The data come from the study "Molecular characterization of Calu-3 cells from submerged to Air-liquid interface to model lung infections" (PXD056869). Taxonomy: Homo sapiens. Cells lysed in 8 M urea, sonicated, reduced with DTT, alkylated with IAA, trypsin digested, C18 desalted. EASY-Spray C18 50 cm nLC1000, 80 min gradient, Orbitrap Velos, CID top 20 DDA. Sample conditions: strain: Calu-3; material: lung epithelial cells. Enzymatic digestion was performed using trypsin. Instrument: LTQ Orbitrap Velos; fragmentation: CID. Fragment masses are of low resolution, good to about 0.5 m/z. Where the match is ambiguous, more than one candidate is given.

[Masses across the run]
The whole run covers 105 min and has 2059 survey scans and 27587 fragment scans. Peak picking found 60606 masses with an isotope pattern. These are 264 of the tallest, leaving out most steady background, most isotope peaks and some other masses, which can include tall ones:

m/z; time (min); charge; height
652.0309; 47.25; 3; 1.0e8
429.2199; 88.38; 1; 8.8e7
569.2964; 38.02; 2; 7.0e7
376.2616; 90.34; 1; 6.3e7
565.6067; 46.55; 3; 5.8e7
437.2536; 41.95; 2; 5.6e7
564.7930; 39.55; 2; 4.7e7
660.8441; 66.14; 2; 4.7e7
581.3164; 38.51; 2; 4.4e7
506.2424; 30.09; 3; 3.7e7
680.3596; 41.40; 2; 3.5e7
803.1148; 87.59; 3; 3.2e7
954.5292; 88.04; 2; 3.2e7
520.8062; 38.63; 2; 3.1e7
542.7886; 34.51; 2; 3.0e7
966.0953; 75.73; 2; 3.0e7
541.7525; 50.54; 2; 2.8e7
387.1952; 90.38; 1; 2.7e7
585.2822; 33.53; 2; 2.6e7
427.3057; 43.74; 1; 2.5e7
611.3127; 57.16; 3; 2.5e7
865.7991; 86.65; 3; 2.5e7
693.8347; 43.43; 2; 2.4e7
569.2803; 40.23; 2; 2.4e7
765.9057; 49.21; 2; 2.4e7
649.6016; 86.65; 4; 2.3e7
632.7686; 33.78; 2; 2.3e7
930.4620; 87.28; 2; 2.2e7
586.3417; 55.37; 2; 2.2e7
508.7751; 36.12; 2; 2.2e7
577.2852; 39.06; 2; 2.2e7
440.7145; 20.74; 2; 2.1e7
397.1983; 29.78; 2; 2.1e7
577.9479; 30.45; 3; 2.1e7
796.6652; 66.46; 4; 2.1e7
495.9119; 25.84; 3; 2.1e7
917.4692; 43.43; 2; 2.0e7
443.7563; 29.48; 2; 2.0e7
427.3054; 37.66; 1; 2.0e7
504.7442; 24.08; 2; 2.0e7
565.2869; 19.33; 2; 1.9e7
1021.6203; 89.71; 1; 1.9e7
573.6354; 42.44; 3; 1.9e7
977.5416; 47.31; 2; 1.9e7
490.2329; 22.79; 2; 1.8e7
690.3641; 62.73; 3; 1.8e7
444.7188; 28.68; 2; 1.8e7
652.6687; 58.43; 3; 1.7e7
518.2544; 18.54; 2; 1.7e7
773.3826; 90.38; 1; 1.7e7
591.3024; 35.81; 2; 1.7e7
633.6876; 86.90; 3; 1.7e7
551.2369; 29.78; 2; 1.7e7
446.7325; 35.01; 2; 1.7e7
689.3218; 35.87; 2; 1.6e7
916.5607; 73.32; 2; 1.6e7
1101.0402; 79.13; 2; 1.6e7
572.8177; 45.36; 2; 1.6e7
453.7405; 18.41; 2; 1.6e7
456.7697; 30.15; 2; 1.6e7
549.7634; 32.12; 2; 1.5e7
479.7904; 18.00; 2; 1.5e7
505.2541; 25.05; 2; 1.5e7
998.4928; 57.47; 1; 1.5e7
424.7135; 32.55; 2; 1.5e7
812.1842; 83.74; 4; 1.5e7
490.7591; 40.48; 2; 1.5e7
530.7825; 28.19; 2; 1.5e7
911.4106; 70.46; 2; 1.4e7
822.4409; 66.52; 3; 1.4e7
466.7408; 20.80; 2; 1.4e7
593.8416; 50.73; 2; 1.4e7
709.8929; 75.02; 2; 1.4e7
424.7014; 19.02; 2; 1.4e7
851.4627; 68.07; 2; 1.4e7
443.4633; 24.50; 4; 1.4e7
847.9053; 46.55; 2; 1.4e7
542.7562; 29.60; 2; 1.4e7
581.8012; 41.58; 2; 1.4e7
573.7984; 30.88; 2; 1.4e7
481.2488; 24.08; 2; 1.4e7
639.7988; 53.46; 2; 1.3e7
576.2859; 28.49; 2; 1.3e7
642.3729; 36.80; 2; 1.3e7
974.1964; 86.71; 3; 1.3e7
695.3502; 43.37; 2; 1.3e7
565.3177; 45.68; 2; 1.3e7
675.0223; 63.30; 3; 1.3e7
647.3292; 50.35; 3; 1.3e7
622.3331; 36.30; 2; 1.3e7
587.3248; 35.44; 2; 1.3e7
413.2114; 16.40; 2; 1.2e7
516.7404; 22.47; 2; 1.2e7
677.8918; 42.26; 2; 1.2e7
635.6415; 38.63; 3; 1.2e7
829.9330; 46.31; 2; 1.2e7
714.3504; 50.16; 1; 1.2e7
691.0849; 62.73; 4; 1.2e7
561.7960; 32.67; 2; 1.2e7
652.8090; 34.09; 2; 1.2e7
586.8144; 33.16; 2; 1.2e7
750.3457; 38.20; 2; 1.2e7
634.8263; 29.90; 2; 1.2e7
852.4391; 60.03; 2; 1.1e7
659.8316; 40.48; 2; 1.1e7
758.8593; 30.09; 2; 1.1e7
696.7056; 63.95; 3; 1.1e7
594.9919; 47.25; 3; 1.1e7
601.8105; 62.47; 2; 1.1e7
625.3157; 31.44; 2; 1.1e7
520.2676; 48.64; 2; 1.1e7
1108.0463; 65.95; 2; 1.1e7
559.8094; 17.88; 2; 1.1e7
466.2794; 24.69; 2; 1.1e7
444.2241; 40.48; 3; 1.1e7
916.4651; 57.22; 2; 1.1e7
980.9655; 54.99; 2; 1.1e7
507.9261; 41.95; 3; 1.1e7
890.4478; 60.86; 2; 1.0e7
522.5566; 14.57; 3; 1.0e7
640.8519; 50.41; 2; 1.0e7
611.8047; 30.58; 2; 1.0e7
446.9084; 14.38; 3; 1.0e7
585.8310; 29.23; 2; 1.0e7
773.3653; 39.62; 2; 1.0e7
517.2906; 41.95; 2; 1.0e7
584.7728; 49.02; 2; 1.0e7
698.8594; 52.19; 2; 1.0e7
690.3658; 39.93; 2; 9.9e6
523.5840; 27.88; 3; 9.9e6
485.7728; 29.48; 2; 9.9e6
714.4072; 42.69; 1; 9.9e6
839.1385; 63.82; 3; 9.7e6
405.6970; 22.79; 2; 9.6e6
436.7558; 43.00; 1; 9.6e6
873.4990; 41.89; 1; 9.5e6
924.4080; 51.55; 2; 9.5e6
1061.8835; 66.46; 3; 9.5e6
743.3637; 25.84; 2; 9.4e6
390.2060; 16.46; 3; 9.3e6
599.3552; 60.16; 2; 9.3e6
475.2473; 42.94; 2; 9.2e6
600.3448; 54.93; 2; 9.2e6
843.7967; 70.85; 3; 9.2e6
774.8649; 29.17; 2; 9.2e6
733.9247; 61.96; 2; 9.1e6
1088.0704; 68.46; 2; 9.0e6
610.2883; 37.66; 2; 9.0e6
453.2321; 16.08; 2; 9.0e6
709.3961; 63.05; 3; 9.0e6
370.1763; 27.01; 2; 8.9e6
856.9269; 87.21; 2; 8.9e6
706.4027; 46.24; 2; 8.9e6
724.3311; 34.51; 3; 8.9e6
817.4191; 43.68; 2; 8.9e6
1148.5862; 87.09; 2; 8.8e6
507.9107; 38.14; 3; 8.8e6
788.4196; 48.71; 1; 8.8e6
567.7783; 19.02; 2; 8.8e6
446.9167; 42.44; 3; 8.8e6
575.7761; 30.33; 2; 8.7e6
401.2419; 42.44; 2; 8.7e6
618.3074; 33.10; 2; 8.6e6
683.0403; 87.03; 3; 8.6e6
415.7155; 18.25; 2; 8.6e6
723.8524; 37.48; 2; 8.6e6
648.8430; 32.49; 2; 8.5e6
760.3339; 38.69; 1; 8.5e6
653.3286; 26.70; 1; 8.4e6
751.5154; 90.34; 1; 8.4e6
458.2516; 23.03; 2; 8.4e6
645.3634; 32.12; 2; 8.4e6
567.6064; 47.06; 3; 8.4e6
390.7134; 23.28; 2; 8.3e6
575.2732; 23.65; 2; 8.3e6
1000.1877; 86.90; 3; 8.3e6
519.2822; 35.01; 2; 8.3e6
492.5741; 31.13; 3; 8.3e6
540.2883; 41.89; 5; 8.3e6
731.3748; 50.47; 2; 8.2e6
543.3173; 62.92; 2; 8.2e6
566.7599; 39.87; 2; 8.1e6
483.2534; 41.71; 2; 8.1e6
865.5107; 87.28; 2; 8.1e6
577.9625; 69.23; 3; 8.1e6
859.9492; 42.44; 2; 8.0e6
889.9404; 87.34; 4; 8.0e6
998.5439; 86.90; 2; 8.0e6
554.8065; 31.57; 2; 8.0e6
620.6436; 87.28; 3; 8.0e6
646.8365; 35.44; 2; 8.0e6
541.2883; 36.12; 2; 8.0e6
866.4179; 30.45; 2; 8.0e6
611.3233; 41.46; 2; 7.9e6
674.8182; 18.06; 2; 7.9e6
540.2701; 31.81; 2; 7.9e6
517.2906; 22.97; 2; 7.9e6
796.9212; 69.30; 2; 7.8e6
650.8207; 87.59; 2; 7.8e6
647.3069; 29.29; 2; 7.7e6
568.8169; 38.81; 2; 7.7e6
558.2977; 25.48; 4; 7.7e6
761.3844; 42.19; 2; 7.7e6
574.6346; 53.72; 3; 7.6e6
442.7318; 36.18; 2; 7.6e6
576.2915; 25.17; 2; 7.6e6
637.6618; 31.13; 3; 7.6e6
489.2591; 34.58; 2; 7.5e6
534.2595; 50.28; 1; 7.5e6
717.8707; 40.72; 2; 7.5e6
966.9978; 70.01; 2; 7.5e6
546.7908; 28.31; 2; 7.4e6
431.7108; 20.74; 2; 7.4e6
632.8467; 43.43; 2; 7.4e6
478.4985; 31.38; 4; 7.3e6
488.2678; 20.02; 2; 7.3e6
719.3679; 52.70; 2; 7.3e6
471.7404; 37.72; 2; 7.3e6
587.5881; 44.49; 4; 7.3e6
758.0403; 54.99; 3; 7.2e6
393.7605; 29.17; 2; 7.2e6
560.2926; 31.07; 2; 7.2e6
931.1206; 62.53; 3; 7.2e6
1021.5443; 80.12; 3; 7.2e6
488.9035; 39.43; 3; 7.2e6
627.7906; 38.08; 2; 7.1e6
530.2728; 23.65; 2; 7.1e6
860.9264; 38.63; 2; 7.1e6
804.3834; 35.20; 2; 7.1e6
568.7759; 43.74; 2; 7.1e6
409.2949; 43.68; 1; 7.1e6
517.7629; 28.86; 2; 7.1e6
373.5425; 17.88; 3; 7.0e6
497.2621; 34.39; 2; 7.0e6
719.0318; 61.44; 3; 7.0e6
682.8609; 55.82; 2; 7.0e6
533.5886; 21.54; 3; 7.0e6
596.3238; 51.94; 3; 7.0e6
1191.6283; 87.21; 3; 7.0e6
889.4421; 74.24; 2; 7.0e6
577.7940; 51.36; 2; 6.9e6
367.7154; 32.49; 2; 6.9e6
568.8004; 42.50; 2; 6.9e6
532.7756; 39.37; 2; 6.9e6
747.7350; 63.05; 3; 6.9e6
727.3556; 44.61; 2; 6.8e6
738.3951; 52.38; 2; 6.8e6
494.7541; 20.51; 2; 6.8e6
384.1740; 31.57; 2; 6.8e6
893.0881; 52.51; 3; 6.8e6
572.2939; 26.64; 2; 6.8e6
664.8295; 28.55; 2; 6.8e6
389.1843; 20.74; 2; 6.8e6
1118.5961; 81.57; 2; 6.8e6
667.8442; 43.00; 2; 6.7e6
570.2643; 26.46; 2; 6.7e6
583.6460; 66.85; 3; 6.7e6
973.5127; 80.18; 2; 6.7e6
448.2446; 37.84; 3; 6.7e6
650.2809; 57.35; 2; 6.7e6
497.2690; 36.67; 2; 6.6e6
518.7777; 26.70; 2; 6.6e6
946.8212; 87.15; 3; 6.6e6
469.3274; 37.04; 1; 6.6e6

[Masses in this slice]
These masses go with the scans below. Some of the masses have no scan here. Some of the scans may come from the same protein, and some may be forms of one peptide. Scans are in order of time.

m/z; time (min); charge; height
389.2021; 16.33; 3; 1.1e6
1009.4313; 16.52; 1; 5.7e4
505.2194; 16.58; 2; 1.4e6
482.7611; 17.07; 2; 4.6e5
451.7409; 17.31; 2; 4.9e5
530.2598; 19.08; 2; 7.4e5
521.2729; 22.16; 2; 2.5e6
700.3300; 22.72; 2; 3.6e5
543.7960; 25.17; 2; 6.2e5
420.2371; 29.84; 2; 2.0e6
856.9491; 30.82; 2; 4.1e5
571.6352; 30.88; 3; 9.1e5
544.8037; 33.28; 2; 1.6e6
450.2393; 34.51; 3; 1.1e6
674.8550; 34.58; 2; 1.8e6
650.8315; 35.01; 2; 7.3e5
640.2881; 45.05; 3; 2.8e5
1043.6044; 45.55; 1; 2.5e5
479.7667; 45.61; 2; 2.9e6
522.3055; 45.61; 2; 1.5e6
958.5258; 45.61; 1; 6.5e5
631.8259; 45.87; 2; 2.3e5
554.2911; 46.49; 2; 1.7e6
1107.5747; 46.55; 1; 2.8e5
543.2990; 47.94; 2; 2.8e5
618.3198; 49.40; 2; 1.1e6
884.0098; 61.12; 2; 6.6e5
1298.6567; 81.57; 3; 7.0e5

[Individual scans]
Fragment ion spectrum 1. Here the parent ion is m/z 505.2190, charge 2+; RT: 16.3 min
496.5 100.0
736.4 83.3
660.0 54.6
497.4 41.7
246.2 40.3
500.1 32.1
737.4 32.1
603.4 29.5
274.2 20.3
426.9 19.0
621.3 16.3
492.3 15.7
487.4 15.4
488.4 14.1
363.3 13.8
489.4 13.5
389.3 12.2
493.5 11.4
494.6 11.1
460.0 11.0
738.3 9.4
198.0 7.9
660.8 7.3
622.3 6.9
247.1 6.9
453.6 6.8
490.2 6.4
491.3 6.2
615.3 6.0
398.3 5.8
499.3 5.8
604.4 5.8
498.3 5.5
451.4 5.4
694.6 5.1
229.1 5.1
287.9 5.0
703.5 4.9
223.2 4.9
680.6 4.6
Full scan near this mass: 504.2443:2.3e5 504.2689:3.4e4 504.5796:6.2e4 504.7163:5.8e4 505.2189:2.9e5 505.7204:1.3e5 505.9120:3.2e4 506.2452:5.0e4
Proposed peptide: C[Carbamidomethyl]LDEETSR, 0.98
Protein: Plectin (PLEC, Q15149)
Peak assignments:
246.2,a2
274.2,b2
363.3,y3
389.3,b3
492.3,y4
496.5,p-H2O 2+
500.1,b4-H2O
621.3,y5
622.3,y5 13C
736.4,y6
737.4,y6 13C

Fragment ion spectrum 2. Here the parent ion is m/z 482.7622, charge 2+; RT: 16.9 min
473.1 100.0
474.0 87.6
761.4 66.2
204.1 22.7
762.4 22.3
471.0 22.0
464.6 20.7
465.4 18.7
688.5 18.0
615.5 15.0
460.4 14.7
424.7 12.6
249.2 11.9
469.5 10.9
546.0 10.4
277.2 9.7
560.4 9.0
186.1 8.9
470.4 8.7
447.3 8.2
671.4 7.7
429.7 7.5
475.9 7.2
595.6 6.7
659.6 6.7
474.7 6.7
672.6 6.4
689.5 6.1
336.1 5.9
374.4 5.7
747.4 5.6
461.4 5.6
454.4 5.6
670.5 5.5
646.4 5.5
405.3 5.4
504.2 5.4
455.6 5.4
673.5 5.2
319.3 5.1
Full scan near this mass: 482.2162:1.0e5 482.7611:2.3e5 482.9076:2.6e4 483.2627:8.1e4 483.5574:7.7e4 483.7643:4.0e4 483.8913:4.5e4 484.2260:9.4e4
Proposed peptide: FEQLKDGK, 0.99
Protein: Plectin (PLEC, Q15149)
Peak assignments:
186.1,y2-H2O
204.1,y2
249.2,a2
277.2,b2
319.3,y3
405.3,b3
447.3,y4
560.4,y5
646.4,b5
670.5,y6-H2O
671.4,y6-NH3
688.5,y6
689.5,y6 13C
761.4,b6
762.4,b6 13C

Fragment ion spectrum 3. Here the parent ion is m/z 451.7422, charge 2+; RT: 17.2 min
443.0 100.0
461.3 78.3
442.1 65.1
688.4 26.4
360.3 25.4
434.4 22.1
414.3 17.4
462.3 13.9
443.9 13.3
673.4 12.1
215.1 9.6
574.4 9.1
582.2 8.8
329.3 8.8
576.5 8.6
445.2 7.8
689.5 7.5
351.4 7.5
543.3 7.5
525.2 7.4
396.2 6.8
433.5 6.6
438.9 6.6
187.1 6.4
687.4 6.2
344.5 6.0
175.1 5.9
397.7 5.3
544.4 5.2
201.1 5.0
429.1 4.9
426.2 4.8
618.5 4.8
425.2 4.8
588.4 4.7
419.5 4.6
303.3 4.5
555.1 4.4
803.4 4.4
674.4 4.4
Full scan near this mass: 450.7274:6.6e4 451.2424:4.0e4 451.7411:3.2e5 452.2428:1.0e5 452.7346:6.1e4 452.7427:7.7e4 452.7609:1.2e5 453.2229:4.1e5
Proposed peptide: VDNITGQR, 0.99
Protein: Plectin (PLEC, Q15149)
Peak assignments:
175.1,y1
187.1,a2
215.1,b2
303.3,y2
329.3,b3
360.3,y3
425.2,b4-NH3
443.0,p-H2O 2+
461.3,y4
462.3,y4 13C
525.2,b5-H2O
543.3,b5
574.4,y5
688.4,y6
689.5,y6 13C
803.4,y7

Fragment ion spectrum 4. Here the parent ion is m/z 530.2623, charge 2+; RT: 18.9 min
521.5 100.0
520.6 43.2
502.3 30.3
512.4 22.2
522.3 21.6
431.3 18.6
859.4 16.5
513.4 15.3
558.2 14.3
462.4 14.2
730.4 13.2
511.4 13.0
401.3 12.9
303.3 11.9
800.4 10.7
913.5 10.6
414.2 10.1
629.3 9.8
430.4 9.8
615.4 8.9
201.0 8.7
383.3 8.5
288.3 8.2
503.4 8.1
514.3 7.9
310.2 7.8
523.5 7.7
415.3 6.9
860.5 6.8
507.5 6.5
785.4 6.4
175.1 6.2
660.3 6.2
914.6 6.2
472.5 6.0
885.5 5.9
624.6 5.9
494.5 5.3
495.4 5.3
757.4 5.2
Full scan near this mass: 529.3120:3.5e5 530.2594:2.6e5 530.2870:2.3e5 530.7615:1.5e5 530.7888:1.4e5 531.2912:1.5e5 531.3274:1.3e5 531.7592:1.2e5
Proposed peptide: AEEDLAQQR, 0.99
Protein: Plectin (PLEC, Q15149)
Peak assignments:
175.1,y1
201.0,b2
303.3,y2
414.2,y3-NH3
430.4,y7 2+
431.3,y3
502.3,y4
503.4,y4 13C
521.5,p-H2O 2+
558.2,b5
615.4,y5
629.3,b6
730.4,y6
757.4,b7
859.4,y7
860.5,y7 13C
885.5,b8

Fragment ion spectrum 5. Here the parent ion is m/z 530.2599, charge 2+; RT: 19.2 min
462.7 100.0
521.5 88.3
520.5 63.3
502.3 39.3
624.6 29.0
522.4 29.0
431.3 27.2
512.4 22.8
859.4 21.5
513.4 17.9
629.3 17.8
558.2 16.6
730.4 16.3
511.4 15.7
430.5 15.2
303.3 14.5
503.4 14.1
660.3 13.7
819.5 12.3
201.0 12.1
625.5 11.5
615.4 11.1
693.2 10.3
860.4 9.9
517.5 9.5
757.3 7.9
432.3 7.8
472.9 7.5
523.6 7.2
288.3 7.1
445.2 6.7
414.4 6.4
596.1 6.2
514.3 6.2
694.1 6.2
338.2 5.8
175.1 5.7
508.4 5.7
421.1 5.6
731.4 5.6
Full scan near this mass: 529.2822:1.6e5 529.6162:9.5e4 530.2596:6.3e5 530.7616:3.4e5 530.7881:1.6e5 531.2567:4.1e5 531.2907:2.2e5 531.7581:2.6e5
The same precursor as scan 4 and at about the same time. Recurring here: scan 4's y1, y2, y3, y4, y5, y6, y7 and y7 2+.
Proposed peptide: AEEDLAQQR, 0.99
Protein: Plectin (PLEC, Q15149)
Peak assignments:
175.1,y1
201.0,b2
303.3,y2
430.5,y7 2+
431.3,y3
432.3,y3 13C
445.2,b4
502.3,y4
503.4,y4 13C
521.5,p-H2O 2+
558.2,b5
615.4,y5
629.3,b6
730.4,y6
731.4,y6 13C
757.3,b7
859.4,y7
860.4,y7 13C

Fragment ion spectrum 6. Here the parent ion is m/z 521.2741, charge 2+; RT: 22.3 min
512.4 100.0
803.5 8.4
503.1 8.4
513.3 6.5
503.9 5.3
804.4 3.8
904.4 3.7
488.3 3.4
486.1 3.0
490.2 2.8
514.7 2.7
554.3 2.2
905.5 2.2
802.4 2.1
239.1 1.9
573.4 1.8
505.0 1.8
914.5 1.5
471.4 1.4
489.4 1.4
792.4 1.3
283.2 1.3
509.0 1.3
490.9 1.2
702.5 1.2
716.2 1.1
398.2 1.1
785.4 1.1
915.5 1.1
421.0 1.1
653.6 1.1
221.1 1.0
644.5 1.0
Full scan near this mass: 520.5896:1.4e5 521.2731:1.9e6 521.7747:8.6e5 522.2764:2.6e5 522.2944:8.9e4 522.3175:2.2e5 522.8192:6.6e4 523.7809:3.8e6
Proposed peptide: HTTVDELAR, 0.98
Protein: Plectin (PLEC, Q15149)
Peak assignments:
488.3,y4
489.4,y4 13C
512.4,p-H2O 2+
554.3,b5
803.5,y7
804.4,y7 13C
904.4,y8
905.5,y8 13C

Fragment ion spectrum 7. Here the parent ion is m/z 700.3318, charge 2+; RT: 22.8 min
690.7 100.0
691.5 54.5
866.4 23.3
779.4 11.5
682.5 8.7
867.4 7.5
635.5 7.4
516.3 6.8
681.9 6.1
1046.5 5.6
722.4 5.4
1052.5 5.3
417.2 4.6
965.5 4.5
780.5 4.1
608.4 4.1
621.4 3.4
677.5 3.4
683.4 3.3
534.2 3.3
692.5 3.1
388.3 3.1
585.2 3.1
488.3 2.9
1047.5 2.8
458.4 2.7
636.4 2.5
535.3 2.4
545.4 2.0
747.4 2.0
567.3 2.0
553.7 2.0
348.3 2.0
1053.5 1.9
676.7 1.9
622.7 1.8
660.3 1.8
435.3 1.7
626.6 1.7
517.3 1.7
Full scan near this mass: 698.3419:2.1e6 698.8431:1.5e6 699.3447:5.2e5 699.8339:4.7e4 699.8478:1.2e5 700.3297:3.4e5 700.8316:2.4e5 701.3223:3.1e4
Proposed peptide: SPYSVSGSGSTAGSR, 0.99
Protein: Plectin (PLEC, Q15149)
Peak assignments:
417.2,b4-H2O
516.3,b5-H2O
517.3,b5-H2O 13C
534.2,b5
608.4,y13 2+
621.4,b6
635.5,y7
636.4,y7 13C
660.3,b7-H2O
722.4,y8
747.4,b8-H2O
779.4,y9
780.5,y9 13C
866.4,y10
867.4,y10 13C
965.5,y11
1052.5,y12

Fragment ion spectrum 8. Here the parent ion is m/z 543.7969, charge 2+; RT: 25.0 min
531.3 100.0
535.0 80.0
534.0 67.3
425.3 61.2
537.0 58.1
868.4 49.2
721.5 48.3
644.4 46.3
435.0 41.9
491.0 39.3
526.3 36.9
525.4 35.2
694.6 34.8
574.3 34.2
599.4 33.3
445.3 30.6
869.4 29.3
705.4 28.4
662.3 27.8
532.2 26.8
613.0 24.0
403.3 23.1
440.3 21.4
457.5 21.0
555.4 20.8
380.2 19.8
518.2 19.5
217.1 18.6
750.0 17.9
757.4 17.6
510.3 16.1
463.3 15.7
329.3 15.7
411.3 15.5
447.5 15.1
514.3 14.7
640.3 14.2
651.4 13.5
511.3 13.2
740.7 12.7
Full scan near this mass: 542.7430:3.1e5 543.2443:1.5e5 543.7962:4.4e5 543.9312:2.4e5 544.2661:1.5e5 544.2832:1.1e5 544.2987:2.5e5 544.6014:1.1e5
Proposed peptide: EAELLQQQK, 0.99
Protein: Plectin (PLEC, Q15149)
Peak assignments:
403.3,y3
425.3,b4-H2O
514.3,y4-NH3
531.3,y4
532.2,y4 13C
535.0,p-H2O 2+
644.4,y5
757.4,y6

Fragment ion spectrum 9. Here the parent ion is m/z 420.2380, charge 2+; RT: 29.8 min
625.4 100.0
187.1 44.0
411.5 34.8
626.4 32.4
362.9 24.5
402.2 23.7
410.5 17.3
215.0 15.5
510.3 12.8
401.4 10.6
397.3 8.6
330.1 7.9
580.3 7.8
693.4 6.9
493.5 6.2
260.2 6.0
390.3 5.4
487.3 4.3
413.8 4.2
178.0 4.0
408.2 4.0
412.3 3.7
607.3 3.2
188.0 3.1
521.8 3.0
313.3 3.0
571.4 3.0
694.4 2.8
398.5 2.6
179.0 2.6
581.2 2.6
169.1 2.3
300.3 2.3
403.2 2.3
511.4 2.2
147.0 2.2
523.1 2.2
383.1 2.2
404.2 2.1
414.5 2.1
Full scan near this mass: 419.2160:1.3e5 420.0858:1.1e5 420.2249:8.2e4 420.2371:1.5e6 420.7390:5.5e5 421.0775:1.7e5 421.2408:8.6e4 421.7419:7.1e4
Proposed peptide: DVDLHLK, 0.99
Protein: Neuroblast differentiation-associated protein AHNAK (AHNAK, Q09666)
Peak assignments:
147.0,y1
187.1,a2
215.0,b2
260.2,y2
330.1,b3
362.9,y6 2+
397.3,y3
398.5,y3 13C
411.5,p-H2O 2+
510.3,y4
511.4,y4 13C
580.3,b5
581.2,b5 13C
607.3,y5-H2O
625.4,y5
626.4,y5 13C
693.4,b6
694.4,b6 13C

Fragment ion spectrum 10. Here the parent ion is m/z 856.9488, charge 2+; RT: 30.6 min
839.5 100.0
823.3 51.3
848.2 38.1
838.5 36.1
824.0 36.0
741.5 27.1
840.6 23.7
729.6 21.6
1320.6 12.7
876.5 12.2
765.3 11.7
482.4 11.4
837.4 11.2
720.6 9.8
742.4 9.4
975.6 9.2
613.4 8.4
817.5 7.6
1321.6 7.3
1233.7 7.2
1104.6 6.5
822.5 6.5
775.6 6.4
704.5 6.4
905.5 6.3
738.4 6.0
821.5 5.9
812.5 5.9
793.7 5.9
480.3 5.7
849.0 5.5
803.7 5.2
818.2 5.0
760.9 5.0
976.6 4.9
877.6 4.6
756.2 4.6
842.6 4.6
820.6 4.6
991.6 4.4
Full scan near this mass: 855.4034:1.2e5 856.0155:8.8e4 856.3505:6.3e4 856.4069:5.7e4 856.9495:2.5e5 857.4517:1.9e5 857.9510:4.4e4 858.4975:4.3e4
Proposed peptide: ALAHSEEVTASQVAATK, 0.99
Protein: Plectin (PLEC, Q15149)
Peak assignments:
480.3,b5
704.5,y7
720.6,y14-H2O 2+
729.6,y14 2+
738.4,b7
765.3,y15 2+
775.6,y8
812.5,y16-H2O 2+
821.5,y16 2+
837.4,b8
848.2,p-H2O 2+
876.5,y9
877.6,y9 13C
975.6,y10
976.6,y10 13C
991.6,b10-H2O
1104.6,y11
1233.7,y12
1320.6,y13
1321.6,y13 13C

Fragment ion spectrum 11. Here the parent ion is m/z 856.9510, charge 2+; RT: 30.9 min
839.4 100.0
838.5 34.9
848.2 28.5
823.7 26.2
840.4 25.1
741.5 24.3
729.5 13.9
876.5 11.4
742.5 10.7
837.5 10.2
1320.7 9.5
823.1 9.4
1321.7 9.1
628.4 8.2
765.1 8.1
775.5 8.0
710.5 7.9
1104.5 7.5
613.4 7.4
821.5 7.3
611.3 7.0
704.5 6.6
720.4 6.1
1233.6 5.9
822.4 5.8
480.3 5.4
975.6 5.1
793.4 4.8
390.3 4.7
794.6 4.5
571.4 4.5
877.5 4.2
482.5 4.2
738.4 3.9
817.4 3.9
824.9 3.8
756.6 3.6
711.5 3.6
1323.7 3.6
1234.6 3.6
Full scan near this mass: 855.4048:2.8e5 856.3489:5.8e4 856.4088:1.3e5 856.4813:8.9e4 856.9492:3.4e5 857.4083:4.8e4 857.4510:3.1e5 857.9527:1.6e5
The same precursor as scan 10 and at about the same time. Shared peaks include scan 10's y9, y10, y11, y12, y13, y14 2+, y15 2+ and y16 2+.
Proposed peptide: ALAHSEEVTASQVAATK, 0.99
Protein: Plectin (PLEC, Q15149)
Peak assignments:
390.3,y4
480.3,b5
704.5,y7
710.5,a7
720.4,b7-H2O
729.5,y14 2+
738.4,b7
765.1,y15 2+
775.5,y8
821.5,y16 2+
837.5,b8
848.2,p-H2O 2+
876.5,y9
877.5,y9 13C
975.6,y10
1104.5,y11
1233.6,y12
1234.6,y12 13C
1320.7,y13
1321.7,y13 13C
1323.7,b13

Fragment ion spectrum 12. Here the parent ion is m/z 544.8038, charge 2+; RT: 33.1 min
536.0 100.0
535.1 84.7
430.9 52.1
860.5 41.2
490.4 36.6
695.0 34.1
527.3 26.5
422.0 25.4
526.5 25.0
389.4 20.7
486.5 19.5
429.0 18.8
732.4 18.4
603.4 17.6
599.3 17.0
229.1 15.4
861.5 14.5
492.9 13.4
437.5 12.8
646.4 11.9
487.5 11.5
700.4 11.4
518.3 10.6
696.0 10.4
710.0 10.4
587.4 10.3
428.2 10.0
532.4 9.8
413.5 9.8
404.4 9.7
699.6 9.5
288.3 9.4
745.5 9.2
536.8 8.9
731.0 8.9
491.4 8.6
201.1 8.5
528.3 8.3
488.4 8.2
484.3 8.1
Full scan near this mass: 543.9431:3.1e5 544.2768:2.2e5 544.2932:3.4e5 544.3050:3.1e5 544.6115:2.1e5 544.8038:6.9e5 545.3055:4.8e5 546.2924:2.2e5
Proposed peptide: VEQELTTLR, 0.99
Protein: Plectin (PLEC, Q15149)
Peak assignments:
201.1,a2
229.1,b2
288.3,y2
389.4,y3
430.9,y7 2+
490.4,y4
491.4,y4 13C
536.0,p-H2O 2+
599.3,b5
603.4,y5
700.4,b6
732.4,y6
860.5,y7
861.5,y7 13C

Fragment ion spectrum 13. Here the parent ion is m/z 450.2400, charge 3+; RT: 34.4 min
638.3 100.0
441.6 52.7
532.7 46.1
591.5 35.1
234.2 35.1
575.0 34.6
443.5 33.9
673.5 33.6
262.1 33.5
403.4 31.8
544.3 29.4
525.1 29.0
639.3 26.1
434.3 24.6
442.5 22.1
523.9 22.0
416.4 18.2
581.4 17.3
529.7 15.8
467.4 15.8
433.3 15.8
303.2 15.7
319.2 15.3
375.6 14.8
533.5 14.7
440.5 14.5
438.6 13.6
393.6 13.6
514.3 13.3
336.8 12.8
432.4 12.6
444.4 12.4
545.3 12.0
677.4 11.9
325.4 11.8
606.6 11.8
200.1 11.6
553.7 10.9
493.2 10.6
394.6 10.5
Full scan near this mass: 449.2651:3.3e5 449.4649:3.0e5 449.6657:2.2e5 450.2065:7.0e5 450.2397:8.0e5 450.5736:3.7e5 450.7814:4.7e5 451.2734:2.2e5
Proposed peptide: DRELYQQLQR, 0.98
Protein: Plectin (PLEC, Q15149)
Peak assignments:
303.2,y2
336.8,y5 2+
403.4,b6 2+
416.4,y3
467.4,b7 2+
514.3,b4
523.9,b8 2+
544.3,y4
545.3,y4 13C
677.4,b5

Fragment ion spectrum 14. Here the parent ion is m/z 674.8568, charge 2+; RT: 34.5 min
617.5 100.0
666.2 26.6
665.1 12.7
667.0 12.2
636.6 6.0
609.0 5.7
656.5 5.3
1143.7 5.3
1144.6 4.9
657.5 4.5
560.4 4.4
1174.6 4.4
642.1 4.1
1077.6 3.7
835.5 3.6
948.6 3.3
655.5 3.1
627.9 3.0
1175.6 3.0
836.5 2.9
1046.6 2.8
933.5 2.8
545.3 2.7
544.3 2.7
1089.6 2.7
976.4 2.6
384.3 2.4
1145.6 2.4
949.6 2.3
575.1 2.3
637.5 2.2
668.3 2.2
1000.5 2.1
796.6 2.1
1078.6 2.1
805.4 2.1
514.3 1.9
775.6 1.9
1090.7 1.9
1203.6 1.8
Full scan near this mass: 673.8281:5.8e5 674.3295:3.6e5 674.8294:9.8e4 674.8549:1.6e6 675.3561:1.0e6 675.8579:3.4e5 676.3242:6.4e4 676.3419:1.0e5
Proposed peptide: DRELYQQLQR, 0.99
Protein: Plectin (PLEC, Q15149)
Peak assignments:
384.3,b3-NH3
514.3,b4
544.3,y4
617.5,y9 2+
666.2,p-H2O 2+
805.4,b6
835.5,y6
933.5,b7
948.6,y7
949.6,y7 13C
1046.6,b8
1077.6,y8
1078.6,y8 13C
1174.6,b9
1175.6,b9 13C

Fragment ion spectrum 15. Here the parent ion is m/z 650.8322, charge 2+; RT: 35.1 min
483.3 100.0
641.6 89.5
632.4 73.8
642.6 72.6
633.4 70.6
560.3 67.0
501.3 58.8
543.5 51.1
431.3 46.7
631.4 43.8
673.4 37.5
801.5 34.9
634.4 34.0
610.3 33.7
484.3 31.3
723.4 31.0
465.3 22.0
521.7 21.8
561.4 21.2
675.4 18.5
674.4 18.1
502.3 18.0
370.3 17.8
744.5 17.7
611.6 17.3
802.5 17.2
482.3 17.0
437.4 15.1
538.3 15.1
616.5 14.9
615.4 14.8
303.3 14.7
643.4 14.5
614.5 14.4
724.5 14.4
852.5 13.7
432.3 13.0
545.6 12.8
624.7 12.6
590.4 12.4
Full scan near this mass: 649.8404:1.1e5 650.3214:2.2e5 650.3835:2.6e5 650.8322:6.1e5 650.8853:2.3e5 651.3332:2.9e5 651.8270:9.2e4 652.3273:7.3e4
Proposed peptide: EELQQLEQQR, 0.99
Protein: Plectin (PLEC, Q15149)
Peak assignments:
303.3,y2
431.3,y3
432.3,y3 13C
465.3,y7 2+
482.3,b4-H2O
483.3,b4-NH3
484.3,b4-NH3 13C
560.3,y4
561.4,y4 13C
610.3,b5-H2O
641.6,p-H2O 2+
673.4,y5
674.4,y5 13C
723.4,b6-H2O
724.5,b6-H2O 13C
801.5,y6
802.5,y6 13C
852.5,b7-H2O

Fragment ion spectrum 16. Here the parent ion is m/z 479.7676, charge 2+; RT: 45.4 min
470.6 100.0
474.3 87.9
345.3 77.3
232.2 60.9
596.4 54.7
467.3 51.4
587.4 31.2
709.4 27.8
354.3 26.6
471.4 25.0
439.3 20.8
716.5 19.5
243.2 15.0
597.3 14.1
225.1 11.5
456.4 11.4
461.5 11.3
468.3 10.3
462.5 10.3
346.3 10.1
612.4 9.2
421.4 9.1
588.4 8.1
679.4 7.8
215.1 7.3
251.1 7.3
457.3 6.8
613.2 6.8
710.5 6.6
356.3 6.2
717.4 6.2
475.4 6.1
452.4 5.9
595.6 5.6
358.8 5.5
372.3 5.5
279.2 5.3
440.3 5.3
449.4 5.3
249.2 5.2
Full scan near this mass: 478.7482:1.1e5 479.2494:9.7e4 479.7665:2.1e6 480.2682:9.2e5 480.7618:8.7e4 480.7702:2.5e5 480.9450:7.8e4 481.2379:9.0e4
Proposed peptide: ELELELGR, 0.99
Protein: Plectin (PLEC, Q15149)
Peak assignments:
225.1,b2-H2O
232.2,y2
243.2,b2
345.3,y3
354.3,b3-H2O
358.8,y6 2+
372.3,b3
456.4,y4-H2O
467.3,b4-H2O
468.3,b4-H2O 13C
470.6,p-H2O 2+
474.3,y4
475.4,y4 13C
587.4,y5
588.4,y5 13C
596.4,b5-H2O
597.3,b5-H2O 13C
709.4,b6-H2O
710.5,b6-H2O 13C
716.5,y6
717.4,y6 13C

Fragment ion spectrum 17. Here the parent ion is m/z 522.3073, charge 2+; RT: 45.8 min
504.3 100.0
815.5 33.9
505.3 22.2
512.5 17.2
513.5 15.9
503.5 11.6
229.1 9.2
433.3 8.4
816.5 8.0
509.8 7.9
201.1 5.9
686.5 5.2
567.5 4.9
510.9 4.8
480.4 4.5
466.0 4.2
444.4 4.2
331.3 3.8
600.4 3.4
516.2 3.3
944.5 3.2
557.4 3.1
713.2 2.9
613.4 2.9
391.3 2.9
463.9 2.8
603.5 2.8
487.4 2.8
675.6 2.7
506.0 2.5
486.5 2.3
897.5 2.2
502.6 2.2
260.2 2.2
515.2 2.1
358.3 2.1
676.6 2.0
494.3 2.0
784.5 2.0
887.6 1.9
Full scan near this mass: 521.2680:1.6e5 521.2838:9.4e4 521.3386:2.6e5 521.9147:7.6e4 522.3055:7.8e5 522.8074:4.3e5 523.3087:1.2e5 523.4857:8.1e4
Proposed peptide: VEEEILALK, 0.99
Protein: Plectin (PLEC, Q15149)
Peak assignments:
201.1,a2
229.1,b2
260.2,y2
331.3,y3
358.3,b3
444.4,y4
487.4,b4
557.4,y5
600.4,b5
686.5,y6
784.5,b7
815.5,y7
816.5,y7 13C
897.5,b8
944.5,y8

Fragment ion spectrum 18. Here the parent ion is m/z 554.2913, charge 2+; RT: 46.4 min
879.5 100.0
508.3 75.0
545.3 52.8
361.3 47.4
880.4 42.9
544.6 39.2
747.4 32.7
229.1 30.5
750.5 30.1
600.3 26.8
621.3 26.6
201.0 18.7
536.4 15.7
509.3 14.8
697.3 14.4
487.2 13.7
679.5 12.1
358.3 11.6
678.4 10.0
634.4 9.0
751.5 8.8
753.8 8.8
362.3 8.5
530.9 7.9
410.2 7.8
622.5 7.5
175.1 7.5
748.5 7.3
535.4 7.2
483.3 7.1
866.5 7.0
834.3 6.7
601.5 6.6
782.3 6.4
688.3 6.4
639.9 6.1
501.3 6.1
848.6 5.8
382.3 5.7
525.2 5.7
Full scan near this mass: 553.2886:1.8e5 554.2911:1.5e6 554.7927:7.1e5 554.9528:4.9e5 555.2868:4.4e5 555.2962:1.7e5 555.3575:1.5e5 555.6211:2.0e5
Proposed peptide: VEEELFSVR, 0.99
Protein: Plectin (PLEC, Q15149)
Peak assignments:
175.1,y1
201.0,a2
229.1,b2
358.3,b3
361.3,y3
362.3,y3 13C
487.2,b4
508.3,y4
509.3,y4 13C
545.3,p-H2O 2+
600.3,b5
601.5,b5 13C
621.3,y5
622.5,y5 13C
747.4,b6
748.5,b6 13C
750.5,y6
751.5,y6 13C
834.3,b7
879.5,y7
880.4,y7 13C

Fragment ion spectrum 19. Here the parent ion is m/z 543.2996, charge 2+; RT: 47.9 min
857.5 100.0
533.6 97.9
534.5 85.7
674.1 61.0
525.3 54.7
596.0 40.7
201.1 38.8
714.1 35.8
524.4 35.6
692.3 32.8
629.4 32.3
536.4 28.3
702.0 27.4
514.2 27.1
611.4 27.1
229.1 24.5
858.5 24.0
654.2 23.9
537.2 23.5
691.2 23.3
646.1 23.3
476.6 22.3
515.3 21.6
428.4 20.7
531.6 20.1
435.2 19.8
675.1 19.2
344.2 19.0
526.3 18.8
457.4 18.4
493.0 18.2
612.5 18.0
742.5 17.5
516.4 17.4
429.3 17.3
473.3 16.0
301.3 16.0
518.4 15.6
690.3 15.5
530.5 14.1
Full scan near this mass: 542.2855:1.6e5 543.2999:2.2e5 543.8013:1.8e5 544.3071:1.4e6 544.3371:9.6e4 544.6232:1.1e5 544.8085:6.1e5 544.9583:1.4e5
Proposed peptide: DIDLNLTGPK, 0.99
Protein: Neuroblast differentiation-associated protein AHNAK (AHNAK, Q09666)
Peak assignments:
201.1,a2
229.1,b2
301.3,y3
344.2,b3
457.4,b4
611.4,y6-H2O
629.4,y6
742.5,y7
857.5,y8
858.5,y8 13C

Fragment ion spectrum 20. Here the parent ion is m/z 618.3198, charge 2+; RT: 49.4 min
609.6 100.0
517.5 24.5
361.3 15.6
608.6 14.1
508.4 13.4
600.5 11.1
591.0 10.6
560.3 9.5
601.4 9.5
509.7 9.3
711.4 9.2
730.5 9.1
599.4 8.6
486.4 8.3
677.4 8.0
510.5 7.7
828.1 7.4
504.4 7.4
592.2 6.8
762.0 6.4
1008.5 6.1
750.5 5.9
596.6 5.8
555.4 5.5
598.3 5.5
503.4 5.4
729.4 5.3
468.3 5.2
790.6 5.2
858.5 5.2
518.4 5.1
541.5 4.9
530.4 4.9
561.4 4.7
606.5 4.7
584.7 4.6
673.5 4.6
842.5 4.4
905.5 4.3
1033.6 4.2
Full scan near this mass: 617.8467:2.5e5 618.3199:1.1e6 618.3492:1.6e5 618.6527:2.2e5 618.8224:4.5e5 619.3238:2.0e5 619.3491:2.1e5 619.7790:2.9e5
Against scan 18, this peptide measures about 128.06 Da heavier. Recurring here: scan 18's y3, y4 and y6. Shifted by that mass: scan 18's b3 to 486.4 (b4 here).
Proposed peptide: QVEEELFSVR, 0.65 / another sequence or form, 0.35
Protein: Plectin (PLEC, Q15149), if the peptide is right
Peak assignments:
361.3,y3
468.3,b4-H2O
486.4,b4
508.4,y4
598.3,b5-NH3
609.6,p-H2O 2+
711.4,b6-NH3
750.5,y6
858.5,b7-NH3
1033.6,a9

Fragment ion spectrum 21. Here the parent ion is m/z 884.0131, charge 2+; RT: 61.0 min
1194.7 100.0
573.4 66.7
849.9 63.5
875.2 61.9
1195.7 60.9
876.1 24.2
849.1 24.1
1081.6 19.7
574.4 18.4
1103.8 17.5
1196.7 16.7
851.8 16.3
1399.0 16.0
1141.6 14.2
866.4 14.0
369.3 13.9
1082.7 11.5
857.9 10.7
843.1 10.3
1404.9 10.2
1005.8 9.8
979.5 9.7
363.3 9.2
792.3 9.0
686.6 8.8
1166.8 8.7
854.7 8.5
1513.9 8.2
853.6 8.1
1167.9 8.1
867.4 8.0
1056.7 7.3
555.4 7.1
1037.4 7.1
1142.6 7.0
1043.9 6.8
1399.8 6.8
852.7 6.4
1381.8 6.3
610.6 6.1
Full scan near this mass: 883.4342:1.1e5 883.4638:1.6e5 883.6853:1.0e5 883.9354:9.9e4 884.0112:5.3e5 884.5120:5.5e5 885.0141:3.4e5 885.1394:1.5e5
Proposed peptide: RPDQLTGLSLLPLSEK, 0.80 / another sequence or form, 0.20
Protein: Plectin (PLEC, Q15149), if the peptide is right
Peak assignments:
363.3,y3
369.3,b3
555.4,y5-H2O
573.4,y5
574.4,y5 13C
610.6,b5
686.6,y6
853.6,a8
875.2,p-H2O 2+
1056.7,y10
1081.6,b10
1082.7,b10 13C
1166.8,a11
1194.7,b11
1195.7,b11 13C
1381.8,y13-NH3
1399.0,y13
1399.8,y13 13C
1404.9,b13
1513.9,y14

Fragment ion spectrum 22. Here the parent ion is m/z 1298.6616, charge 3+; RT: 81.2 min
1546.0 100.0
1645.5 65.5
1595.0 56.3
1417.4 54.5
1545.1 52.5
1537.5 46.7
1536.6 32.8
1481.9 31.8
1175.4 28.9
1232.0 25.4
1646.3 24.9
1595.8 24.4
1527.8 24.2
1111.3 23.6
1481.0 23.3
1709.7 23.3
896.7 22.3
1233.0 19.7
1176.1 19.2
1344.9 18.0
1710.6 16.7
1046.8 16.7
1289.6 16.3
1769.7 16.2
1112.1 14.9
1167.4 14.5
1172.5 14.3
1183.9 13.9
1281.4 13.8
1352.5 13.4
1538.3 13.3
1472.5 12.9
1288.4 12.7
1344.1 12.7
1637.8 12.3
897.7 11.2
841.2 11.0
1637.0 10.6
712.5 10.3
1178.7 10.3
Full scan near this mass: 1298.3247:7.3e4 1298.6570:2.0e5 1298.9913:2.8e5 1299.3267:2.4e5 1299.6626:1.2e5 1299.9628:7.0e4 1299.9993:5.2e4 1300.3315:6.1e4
Proposed peptide: SEEMQTVQQEQ[Deamidated]LLQETQALQQSFLSEKDSLLQR, 0.35 / SEEMQTVQQEQLLQETQALQQSFLSEKDSLLQ[Deamidated]R, 0.10 / SEEMQTVQQEQLLQ[Deamidated]ETQALQQSFLSEKDSLLQR, 0.10 / SEEMQTVQQEQLLQETQ[Deamidated]ALQQSFLSEKDSLLQR, 0.10 / another sequence or form, 0.35
Too few site-determining ions to place the modification firmly.
Protein: Plectin (PLEC, Q15149), if the peptide is right
Peak assignments (best match):
1046.8,y18 2+
1111.3,y19 2+
1172.5,b10-H2O or b20 2+
1175.4,y20 2+
1183.9,y30 3+
1232.0,y21 2+
1288.4,y22 2+
1352.5,y23 2+
1417.4,y24 2+
1527.8,b13-H2O
1536.6,y26-H2O 2+
1545.1,y26 2+
1595.0,y27 2+
1645.5,y28 2+
1709.7,y29 2+

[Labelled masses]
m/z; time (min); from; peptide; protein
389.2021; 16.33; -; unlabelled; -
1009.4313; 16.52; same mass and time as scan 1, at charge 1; C[Carbamidomethyl]LDEETSR; PLEC
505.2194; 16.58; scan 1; C[Carbamidomethyl]LDEETSR; PLEC
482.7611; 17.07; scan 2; FEQLKDGK; PLEC
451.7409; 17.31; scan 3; VDNITGQR; PLEC
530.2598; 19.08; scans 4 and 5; AEEDLAQQR; PLEC
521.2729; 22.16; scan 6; HTTVDELAR; PLEC
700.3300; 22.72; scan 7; SPYSVSGSGSTAGSR; PLEC
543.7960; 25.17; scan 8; EAELLQQQK; PLEC
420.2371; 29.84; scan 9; DVDLHLK; AHNAK
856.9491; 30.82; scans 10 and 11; ALAHSEEVTASQVAATK; PLEC
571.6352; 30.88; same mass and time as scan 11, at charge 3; ALAHSEEVTASQVAATK; PLEC
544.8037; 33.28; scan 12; VEQELTTLR; PLEC
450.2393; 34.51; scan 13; DRELYQQLQR; PLEC
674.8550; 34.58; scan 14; DRELYQQLQR; PLEC
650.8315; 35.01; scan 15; EELQQLEQQR; PLEC
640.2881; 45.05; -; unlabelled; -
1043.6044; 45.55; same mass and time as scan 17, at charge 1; VEEEILALK; PLEC
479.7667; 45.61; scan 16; ELELELGR; PLEC
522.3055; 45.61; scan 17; VEEEILALK; PLEC
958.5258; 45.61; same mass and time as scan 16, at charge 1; ELELELGR; PLEC
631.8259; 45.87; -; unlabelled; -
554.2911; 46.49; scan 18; VEEELFSVR; PLEC
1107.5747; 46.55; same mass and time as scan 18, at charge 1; VEEELFSVR; PLEC
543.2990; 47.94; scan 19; DIDLNLTGPK; AHNAK
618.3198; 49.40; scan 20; QVEEELFSVR (uncertain); PLEC, if the peptide is right
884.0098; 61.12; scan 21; RPDQLTGLSLLPLSEK (uncertain); PLEC, if the peptide is right
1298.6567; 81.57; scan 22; SEEMQTVQQEQ[Deamidated]LLQETQALQQSFLSEKDSLLQR (only a guess); PLEC, if the peptide is right

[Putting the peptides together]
- Scans 1, 2, 3, 4, 5, 6, 7, 8, 10, 11, 12, 13, 14, 15, 16, 17 and 18: 14 peptides of Plectin (PLEC, Q15149). These scans cover residues 2060-2068, 2080-2087, 2321-2329, 2363-2371, 2434-2442, 2465-2473, 2708-2717, 2745-2761, 2813-2821, 3130-3139, 3299-3306, 3465-3472, 4440-4447 and 4613-4627 of its 4684 residues. Scans 20, 21 and 22 may belong here too.
- Scans 9 and 19: 2 peptides of Neuroblast differentiation-associated protein AHNAK (AHNAK, Q09666). These scans cover residues 822-828 and 2839-2848 of its 5890 residues.